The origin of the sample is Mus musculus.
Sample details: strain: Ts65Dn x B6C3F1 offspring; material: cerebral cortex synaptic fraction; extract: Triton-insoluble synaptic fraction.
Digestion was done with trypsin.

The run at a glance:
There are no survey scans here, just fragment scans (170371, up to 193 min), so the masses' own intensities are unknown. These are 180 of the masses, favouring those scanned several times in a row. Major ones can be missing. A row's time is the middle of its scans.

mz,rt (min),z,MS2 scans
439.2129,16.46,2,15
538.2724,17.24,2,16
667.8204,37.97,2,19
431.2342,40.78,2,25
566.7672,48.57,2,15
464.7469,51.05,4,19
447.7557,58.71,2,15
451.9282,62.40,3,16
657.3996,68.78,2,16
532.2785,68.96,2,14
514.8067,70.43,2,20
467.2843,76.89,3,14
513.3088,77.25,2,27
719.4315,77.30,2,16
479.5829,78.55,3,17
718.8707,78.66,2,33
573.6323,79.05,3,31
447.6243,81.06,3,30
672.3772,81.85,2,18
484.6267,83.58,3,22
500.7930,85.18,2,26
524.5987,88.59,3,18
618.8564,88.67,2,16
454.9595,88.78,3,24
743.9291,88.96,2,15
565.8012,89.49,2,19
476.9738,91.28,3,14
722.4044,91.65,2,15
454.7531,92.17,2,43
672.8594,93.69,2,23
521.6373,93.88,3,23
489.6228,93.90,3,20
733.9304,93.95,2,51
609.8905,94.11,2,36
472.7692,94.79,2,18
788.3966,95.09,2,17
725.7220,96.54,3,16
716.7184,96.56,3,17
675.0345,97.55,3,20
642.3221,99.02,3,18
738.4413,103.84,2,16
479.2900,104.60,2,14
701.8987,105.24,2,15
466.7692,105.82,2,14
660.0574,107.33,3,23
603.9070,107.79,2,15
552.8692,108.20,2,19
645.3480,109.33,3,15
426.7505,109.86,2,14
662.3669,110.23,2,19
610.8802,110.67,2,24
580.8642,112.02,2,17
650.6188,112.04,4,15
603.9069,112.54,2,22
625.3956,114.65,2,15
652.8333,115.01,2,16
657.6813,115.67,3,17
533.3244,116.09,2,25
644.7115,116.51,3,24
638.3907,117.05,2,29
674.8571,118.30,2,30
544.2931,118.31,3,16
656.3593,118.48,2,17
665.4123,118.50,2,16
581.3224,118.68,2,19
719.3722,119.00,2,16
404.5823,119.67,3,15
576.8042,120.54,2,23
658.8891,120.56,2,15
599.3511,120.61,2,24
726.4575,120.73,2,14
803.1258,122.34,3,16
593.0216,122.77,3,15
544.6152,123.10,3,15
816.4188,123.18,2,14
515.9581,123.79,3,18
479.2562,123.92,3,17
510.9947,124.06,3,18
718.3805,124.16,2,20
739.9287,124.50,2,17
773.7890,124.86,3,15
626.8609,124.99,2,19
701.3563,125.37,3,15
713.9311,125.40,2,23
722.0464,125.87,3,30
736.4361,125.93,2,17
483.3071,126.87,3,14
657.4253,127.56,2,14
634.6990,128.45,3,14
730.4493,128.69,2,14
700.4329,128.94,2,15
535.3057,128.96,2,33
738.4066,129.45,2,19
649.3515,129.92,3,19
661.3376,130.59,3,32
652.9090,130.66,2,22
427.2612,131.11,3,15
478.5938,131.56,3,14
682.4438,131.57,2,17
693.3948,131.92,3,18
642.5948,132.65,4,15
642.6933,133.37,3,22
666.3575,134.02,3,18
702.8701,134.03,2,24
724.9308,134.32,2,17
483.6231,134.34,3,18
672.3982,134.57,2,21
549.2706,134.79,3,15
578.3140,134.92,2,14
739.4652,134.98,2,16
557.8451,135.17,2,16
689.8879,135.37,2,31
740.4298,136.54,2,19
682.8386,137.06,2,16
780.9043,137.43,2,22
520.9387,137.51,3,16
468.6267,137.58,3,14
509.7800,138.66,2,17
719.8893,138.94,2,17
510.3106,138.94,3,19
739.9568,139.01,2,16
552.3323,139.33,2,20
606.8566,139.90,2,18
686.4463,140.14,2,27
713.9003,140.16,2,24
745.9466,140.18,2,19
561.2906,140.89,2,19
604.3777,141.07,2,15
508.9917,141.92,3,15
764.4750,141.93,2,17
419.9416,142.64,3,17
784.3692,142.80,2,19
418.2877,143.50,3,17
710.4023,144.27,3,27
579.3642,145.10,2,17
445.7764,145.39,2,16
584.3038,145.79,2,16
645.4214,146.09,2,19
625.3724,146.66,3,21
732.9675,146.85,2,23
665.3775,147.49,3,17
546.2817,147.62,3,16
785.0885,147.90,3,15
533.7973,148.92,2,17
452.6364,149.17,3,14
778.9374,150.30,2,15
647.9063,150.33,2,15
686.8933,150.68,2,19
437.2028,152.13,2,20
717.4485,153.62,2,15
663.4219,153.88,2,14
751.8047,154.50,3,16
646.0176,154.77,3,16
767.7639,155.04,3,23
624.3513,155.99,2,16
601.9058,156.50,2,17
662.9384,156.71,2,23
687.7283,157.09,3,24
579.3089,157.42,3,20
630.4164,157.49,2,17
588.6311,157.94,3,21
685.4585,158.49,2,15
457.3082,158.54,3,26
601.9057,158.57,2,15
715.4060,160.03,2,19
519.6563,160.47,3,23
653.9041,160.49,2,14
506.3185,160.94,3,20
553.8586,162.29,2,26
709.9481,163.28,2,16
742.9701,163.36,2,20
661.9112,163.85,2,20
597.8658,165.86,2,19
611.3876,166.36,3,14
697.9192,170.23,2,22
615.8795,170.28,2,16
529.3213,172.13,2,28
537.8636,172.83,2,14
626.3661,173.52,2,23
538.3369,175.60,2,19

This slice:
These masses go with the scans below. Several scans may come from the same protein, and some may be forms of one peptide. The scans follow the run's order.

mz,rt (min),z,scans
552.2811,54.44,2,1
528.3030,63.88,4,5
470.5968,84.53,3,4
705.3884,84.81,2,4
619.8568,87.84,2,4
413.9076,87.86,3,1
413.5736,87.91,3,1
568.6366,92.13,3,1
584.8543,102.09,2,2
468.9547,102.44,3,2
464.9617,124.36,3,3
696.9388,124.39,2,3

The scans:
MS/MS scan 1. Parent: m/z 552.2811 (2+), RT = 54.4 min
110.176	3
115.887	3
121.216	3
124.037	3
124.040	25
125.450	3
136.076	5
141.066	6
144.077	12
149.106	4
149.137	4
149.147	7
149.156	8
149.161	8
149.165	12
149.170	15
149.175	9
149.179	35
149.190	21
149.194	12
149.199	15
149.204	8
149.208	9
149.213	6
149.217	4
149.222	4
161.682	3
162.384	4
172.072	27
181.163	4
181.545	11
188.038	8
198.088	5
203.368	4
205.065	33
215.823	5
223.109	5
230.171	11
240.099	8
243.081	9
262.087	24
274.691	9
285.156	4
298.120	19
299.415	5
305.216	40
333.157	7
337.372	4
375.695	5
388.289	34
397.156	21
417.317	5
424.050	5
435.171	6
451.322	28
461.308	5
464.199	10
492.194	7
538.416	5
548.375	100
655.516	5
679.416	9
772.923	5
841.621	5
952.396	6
Peak labels: no assignments
Suggested sequence: no confident match

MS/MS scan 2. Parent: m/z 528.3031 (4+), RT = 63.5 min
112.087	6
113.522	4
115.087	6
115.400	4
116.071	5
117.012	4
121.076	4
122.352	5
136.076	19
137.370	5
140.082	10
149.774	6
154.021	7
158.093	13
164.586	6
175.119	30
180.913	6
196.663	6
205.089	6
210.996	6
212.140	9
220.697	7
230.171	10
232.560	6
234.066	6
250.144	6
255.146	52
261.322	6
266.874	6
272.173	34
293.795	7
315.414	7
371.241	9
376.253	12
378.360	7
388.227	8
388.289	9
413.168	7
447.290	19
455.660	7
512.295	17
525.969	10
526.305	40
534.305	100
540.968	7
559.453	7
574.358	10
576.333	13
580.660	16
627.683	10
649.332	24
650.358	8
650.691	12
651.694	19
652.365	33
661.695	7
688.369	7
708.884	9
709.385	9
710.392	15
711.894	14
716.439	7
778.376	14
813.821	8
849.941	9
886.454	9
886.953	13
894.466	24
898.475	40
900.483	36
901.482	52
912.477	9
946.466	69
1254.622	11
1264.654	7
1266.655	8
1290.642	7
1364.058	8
Peak labels: 112.09 is imm R-17, 136.08 is imm Y, 158.09 is y_1-17, 175.12 is y_1, 255.15 is y_2-17, 272.17 is y_2, 371.24 is y_3, 376.25 is b_1, 413.17 is int(PAED), 447.29 is b_2, 512.30 is y_10^3, 526.31 is b_9^3, 534.31 is y_4, 574.36 is b_5-17^2, 576.33 is b_3, 580.66 is b_10^3, 649.33 is y_5, 778.38 is y_6, 946.47 is y_8
Suggested sequence: (+304.21)-AAEK(+304.21)RPAEDYVPR [99%]
Source protein: Transcription elongation factor A protein-like 5 (Tceal5, Q8CCT4) (or a close relative)

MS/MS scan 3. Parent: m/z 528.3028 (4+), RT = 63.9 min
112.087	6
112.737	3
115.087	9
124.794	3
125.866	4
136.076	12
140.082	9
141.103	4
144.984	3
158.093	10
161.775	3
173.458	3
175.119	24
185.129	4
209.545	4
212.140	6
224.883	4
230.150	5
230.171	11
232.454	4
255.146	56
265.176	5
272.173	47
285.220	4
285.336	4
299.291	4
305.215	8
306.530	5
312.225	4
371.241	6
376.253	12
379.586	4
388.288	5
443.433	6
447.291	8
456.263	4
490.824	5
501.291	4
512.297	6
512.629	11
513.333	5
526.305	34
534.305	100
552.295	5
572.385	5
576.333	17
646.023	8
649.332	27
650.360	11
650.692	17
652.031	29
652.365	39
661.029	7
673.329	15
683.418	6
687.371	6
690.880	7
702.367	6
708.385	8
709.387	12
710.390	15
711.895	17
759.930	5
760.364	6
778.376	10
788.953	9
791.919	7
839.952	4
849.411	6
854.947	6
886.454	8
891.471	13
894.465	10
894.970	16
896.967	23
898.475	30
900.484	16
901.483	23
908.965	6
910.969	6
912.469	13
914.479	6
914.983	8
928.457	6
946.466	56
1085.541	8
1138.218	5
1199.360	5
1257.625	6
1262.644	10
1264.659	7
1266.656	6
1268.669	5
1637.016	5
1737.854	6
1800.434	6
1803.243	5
The same precursor as scan 2 and at about the same time. Shared peaks include scan 2's y_1, y_2, y_3, y_4, y_5, y_6, y_8 and y_10^3.
Peak labels: 112.09 is imm R-17, 136.08 is imm Y, 158.09 is y_1-17, 175.12 is y_1, 255.15 is y_2-17, 272.17 is y_2, 305.22 is cleaved tag, 371.24 is y_3, 376.25 is b_1, 447.29 is b_2, 512.30 is y_10^3, 512.63 is y_10^3 isotope, 526.31 is b_9^3, 534.31 is y_4, 576.33 is b_3, 649.33 is y_5, 760.36 is y_6-18, 778.38 is y_6, 788.95 is b_9^2, 849.41 is y_7, 928.46 is y_8-18, 946.47 is y_8, 1085.54 is y_9-17
Suggested sequence: (+304.21)-AAEK(+304.21)RPAEDYVPR [99%]
Source protein: Transcription elongation factor A protein-like 5 (Tceal5, Q8CCT4) (or a close relative)

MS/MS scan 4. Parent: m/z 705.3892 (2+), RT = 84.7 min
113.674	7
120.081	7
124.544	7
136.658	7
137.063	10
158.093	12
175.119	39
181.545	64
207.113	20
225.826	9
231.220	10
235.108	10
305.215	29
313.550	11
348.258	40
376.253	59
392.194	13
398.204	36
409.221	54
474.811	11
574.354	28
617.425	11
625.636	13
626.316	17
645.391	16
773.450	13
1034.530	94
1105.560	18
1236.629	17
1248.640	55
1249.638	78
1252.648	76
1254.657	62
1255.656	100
Peak labels: 120.08 is imm F, 158.09 is y_1-17, 175.12 is y_1, 305.22 is cleaved tag, 348.26 is a_1, 376.25 is b_1, 392.19 is y_3-17, 398.20 is int(PTAQ), 409.22 is y_3, 574.35 is b_3, 626.32 is int(PTAQVE), 645.39 is b_4, 773.45 is b_5, 1034.53 is y_9
Suggested sequence: (+304.21)-APTAQVESFR [99%]
Source protein: Tenascin (Tnc, Q80YX1)

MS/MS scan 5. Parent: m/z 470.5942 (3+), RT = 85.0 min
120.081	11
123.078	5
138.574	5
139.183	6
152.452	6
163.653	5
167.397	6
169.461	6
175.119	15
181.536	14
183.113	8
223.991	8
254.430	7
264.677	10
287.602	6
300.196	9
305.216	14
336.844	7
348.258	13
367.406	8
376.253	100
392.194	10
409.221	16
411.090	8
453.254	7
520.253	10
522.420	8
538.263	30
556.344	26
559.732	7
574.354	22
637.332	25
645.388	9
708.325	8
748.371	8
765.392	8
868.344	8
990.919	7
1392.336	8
Same neutral mass as scan 4, at another charge and at about the same time. Recurring here: scan 4's b_1, b_3, b_4, y_1 and y_3.
Peak labels: 120.08 is imm F, 175.12 is y_1, 305.22 is cleaved tag, 348.26 is a_1, 376.25 is b_1, 392.19 is y_3-17, 409.22 is y_3, 520.25 is y_4-18, 538.26 is y_4, 556.34 is b_3-18, 574.35 is b_3, 637.33 is y_5, 645.39 is b_4, 748.37 is y_6-17, 765.39 is y_6
Suggested sequence: (+304.21)-APTAQVESFR [99%]
Source protein: Tenascin (Tnc, Q80YX1)

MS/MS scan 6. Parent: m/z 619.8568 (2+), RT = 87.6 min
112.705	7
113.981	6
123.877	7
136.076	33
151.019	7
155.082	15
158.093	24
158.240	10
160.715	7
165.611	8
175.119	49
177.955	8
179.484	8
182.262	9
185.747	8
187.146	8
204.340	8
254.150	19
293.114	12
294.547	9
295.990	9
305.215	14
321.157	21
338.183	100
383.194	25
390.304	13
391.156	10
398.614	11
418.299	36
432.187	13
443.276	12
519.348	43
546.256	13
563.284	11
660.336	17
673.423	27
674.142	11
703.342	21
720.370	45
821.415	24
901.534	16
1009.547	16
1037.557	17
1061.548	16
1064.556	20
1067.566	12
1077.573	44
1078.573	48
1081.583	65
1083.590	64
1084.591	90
Peak labels: 136.08 is imm Y, 158.09 is y_1-17, 175.12 is y_1, 254.15 is int(PGV), 305.22 is cleaved tag, 321.16 is y_2-17, 338.18 is y_2, 383.19 is int(PGVE), 390.30 is a_1, 418.30 is b_1, 519.35 is b_2, 546.26 is int(PGVEY), 673.42 is b_4, 703.34 is y_6-17, 720.37 is y_6, 821.42 is y_7, 901.53 is b_6
Suggested sequence: (+304.21)-LTPGVEYR [95%]
Source protein: Tenascin (Tnc, Q80YX1)

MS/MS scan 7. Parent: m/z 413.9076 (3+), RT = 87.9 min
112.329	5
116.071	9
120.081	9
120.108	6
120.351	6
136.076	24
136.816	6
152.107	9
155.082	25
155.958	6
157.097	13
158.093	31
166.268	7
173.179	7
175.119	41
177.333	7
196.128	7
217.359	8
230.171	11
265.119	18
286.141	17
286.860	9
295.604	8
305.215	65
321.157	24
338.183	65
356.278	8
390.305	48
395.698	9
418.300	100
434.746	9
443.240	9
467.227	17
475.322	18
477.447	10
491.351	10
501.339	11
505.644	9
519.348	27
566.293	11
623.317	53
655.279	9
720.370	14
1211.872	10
Peak labels: 136.08 is imm Y, 155.08 is int(PG), 157.10 is int(GV), 158.09 is y_1-17, 175.12 is y_1, 286.14 is int(GVE), 305.22 is cleaved tag, 321.16 is y_2-17, 338.18 is y_2, 390.31 is a_1, 418.30 is b_1, 467.23 is y_3, 491.35 is a_2, 501.34 is b_2-18, 519.35 is b_2, 566.29 is y_4, 623.32 is y_5, 720.37 is y_6
Suggested sequence: (+304.21)-LTPGVEYR via the M+1 peak [99%]
Source protein: Tenascin (Tnc, Q80YX1)

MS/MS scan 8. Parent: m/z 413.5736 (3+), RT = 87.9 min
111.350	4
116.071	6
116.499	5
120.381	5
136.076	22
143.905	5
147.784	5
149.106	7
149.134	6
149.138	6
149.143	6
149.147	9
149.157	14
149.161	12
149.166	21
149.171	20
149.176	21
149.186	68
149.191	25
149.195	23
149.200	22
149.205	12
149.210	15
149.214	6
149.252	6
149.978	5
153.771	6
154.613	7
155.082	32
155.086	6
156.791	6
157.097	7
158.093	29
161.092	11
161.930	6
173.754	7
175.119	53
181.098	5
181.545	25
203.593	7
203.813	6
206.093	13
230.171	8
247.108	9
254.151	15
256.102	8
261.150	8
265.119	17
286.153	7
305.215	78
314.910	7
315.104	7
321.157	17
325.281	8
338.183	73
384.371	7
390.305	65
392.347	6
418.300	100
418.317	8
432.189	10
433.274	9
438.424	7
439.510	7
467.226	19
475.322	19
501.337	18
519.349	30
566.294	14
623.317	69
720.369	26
Same neutral mass as scan 6, in a different charge state and at about the same time. Recurring here: scan 6's b_1, b_2, y_1, y_2 and y_6.
Peak labels: 136.08 is imm Y, 155.08 is int(PG), 157.10 is int(GV), 158.09 is y_1-17, 175.12 is y_1, 254.15 is int(PGV), 305.22 is cleaved tag, 321.16 is y_2-17, 338.18 is y_2, 390.31 is a_1, 418.30 is b_1, 467.23 is y_3, 501.34 is b_2-18, 519.35 is b_2, 566.29 is y_4, 623.32 is y_5, 720.37 is y_6
Suggested sequence: (+304.21)-LTPGVEYR [99%]
Source protein: Tenascin (Tnc, Q80YX1)

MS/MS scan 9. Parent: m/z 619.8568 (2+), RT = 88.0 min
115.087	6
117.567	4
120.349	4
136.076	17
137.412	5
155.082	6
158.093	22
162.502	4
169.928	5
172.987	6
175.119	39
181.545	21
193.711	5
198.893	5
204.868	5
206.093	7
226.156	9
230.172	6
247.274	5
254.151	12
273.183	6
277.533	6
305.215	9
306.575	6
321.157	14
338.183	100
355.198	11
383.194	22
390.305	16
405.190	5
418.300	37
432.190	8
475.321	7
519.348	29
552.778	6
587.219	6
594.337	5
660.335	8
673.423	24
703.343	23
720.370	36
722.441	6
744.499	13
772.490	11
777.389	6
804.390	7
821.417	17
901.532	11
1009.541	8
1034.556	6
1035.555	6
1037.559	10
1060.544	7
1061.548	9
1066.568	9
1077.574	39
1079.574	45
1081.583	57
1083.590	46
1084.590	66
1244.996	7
Same precursor as scan 6 and at about the same time. The peaks in common include scan 6's b_1, b_2, b_4, b_6, y_1, y_2, y_6 and y_7.
Peak labels: 136.08 is imm Y, 155.08 is int(PG), 158.09 is y_1-17, 175.12 is y_1, 254.15 is int(PGV), 305.22 is cleaved tag, 321.16 is y_2-17, 338.18 is y_2, 355.20 is int(TPGV), 383.19 is int(PGVE), 390.31 is a_1, 418.30 is b_1, 519.35 is b_2, 673.42 is b_4, 703.34 is y_6-17, 720.37 is y_6, 744.50 is a_5, 772.49 is b_5, 804.39 is y_7-17, 821.42 is y_7, 901.53 is b_6
Suggested sequence: (+304.21)-LTPGVEYR [99%]
Source protein: Tenascin (Tnc, Q80YX1)

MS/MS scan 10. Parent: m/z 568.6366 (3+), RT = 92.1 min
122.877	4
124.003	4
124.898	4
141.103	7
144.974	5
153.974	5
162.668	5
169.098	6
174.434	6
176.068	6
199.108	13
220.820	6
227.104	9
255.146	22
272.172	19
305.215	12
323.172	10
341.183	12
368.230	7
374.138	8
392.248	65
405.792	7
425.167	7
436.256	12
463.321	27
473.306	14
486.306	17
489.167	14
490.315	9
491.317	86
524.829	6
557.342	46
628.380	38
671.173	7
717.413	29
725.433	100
Peak labels: 141.10 is int(PA-28), 169.10 is int(PA), 199.11 is int(PE-28), 227.10 is int(PE), 255.15 is y_2-17, 272.17 is y_2, 305.22 is cleaved tag, 341.18 is int(PAAT), 368.23 is y_3-17, 374.14 is int(PEM(+15.99)), 392.25 is b_1, 463.32 is a_2, 473.31 is b_2-18, 486.31 is y_4, 489.17 is int(PEM(+15.99)D), 491.32 is b_2, 557.34 is y_5, 628.38 is y_6, 717.41 is b_4, 725.43 is y_7
Suggested sequence: (+304.21)-SVPEM(+15.99)DPAATIPR [99%]
Source protein: TOM1-like protein 2 (Tom1l2, Q5SRX1)

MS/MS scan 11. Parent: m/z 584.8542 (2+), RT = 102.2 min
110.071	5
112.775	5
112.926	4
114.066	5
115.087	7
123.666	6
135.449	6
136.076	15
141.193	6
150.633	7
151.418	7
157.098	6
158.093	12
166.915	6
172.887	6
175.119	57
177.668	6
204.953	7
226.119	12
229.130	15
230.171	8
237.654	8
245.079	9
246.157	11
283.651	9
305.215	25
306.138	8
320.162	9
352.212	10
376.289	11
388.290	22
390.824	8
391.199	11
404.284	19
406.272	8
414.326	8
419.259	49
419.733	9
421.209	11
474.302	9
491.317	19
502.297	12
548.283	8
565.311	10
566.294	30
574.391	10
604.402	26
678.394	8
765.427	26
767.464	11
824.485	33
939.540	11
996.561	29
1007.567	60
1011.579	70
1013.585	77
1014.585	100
Peak labels: 136.08 is imm Y, 158.09 is y_1-17, 175.12 is y_1, 229.13 is y_2-17, 246.16 is y_2, 305.22 is cleaved tag, 320.16 is int(YGV), 376.29 is a_1, 391.20 is int(YGVA), 404.28 is b_1, 421.21 is int(SIYG), 491.32 is b_2, 548.28 is y_5-17, 565.31 is y_5, 604.40 is b_3, 678.39 is y_6, 765.43 is y_7, 767.46 is b_4, 824.49 is b_5
Suggested sequence: (+304.21)-VSIYGVAR [99%]
Source protein: Tenascin (Tnc, Q80YX1)

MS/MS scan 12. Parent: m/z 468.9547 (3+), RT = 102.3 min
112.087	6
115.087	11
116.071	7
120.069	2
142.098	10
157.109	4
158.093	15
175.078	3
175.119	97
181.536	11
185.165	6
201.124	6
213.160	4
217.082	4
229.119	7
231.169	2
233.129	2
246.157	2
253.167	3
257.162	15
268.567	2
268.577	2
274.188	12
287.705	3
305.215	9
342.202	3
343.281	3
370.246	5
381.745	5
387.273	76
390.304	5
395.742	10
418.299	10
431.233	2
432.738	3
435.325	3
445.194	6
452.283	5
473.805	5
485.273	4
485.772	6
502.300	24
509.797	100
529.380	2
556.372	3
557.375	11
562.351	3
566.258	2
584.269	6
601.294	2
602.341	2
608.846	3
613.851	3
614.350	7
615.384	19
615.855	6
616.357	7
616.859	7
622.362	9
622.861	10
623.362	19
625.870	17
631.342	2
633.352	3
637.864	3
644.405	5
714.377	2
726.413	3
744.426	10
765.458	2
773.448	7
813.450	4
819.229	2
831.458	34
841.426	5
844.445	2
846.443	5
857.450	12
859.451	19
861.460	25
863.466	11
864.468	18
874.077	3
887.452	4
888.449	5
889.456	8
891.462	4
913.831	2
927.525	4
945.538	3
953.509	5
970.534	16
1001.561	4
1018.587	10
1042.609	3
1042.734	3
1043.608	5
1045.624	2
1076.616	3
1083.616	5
Peak labels: 112.09 is imm R-17, 157.11 is y_1-18, 158.09 is y_1-17, 175.12 is y_1, 185.17 is int(IV-28), 201.12 is int(LD-28), 213.16 is int(IV), 217.08 is int(SE), 229.12 is int(LD), 257.16 is y_2-17, 274.19 is y_2, 287.71 is b_2^2, 305.22 is cleaved tag, 342.20 is int(LDI), 370.25 is y_3-17, 387.27 is y_3, 390.30 is a_1, 395.74 is b_4^2, 418.30 is b_1, 445.19 is int(SELD), 452.28 is b_5^2, 485.27 is y_4-17, 485.77 is y_8-17^2, 502.30 is y_4, 509.80 is b_6^2, 557.38 is b_2-17, 615.38 is y_5, 644.41 is b_3-17, 726.41 is y_6-18, 744.43 is y_6, 773.45 is b_4-17, 813.45 is y_7-18, 831.46 is y_7, 970.53 is y_8-17, 1001.56 is b_6-17, 1018.59 is b_6
Suggested sequence: (+304.21)-LRSELDIVR [99%]
Source protein: TOM1-like protein 2 (Tom1l2, Q5SRX1)

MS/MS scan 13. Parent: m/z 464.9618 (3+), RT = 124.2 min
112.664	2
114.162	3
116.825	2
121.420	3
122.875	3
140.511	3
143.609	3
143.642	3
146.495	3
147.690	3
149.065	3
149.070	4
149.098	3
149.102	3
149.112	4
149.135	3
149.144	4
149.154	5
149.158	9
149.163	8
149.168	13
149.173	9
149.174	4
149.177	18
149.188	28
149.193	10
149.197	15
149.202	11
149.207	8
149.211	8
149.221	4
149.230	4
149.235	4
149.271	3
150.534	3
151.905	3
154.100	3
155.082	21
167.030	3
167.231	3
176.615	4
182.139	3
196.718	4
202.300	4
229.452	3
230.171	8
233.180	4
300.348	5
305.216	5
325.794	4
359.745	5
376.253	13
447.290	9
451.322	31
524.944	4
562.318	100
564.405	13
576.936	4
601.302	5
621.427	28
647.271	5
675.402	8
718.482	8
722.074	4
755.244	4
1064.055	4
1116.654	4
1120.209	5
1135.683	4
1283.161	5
Peak labels: 305.22 is cleaved tag, 359.75 is y_4^2, 376.25 is b_1, 447.29 is b_2, 451.32 is y_1, 562.32 is b_3, 564.41 is y_2, 621.43 is y_3, 675.40 is b_4, 718.48 is y_4
Suggested sequence: (+304.21)-AADIPGLK(+304.21) [99%]
Source protein: Tenascin (Tnc, Q80YX1)

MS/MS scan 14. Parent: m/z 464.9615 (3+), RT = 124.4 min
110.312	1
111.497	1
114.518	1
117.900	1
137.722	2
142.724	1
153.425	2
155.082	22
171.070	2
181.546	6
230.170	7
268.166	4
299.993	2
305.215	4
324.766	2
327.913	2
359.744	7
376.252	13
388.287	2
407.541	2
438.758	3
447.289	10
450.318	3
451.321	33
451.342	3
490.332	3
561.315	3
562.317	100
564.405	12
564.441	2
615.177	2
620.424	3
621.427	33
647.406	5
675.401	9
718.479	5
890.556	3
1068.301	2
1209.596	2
The same precursor as scan 13 and at about the same time. Shared peaks include that scan's b_2, b_3, b_4, y_1, y_2, y_3, y_4 and y_4^2.
Peak labels: 155.08 is int(PG), 268.17 is int(IPG), 305.22 is cleaved tag, 359.74 is y_4^2, 376.25 is b_1, 447.29 is b_2, 451.32 is y_1, 562.32 is b_3, 564.41 is y_2, 621.43 is y_3, 647.41 is a_4, 675.40 is b_4, 718.48 is y_4
Suggested sequence: (+304.21)-AADIPGLK(+304.21) [99%]
Source protein: Tenascin (Tnc, Q80YX1)

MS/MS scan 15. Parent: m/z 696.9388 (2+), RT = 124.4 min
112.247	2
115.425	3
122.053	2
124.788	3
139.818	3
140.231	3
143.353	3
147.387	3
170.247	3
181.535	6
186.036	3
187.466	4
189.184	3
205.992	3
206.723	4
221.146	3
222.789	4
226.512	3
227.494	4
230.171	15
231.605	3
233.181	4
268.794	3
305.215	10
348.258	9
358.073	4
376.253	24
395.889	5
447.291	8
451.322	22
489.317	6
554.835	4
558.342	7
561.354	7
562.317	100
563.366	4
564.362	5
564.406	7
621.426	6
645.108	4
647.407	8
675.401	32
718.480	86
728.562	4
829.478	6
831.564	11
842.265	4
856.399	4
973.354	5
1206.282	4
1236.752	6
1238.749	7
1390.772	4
Same neutral mass as scan 14, at another charge and at about the same time. Shared peaks include scan 14's b_1, b_2, b_3, b_4, y_1, y_2, y_3 and y_4.
Peak labels: 305.22 is cleaved tag, 348.26 is a_1, 376.25 is b_1, 447.29 is b_2, 451.32 is y_1, 562.32 is b_3, 564.41 is y_2, 621.43 is y_3, 647.41 is a_4, 675.40 is b_4, 718.48 is y_4, 829.48 is b_6, 831.56 is y_5
Suggested sequence: (+304.21)-AADIPGLK(+304.21) [99%]
Source protein: Tenascin (Tnc, Q80YX1)

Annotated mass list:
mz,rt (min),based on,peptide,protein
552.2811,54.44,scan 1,no label,-
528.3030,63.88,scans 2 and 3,(+304.21)-AAEK(+304.21)RPAEDYVPR,Tceal5 (or a close relative)
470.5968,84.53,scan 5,(+304.21)-APTAQVESFR,Tnc
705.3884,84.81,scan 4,(+304.21)-APTAQVESFR,Tnc
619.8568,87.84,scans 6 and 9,(+304.21)-LTPGVEYR,Tnc
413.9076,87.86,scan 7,(+304.21)-LTPGVEYR via the M+1 peak,Tnc
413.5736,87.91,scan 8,(+304.21)-LTPGVEYR,Tnc
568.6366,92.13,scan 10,(+304.21)-SVPEM(+15.99)DPAATIPR,Tom1l2
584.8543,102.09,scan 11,(+304.21)-VSIYGVAR,Tnc
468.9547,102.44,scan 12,(+304.21)-LRSELDIVR,Tom1l2
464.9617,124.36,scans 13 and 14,(+304.21)-AADIPGLK(+304.21),Tnc
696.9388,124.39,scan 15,(+304.21)-AADIPGLK(+304.21),Tnc

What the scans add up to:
- Scans 4, 5, 6, 7, 8, 9, 11, 13, 14 and 15: 4 peptides of Tenascin (Tnc, Q80YX1). These scans cover residues 1128-1135, 1142-1149, 1641-1650 and 1678-1685 of its 2110 residues.
- Scans 10 and 12: 2 peptides of TOM1-like protein 2 (Tom1l2, Q5SRX1). These scans cover residues 168-180 and 224-232 of its 507 residues.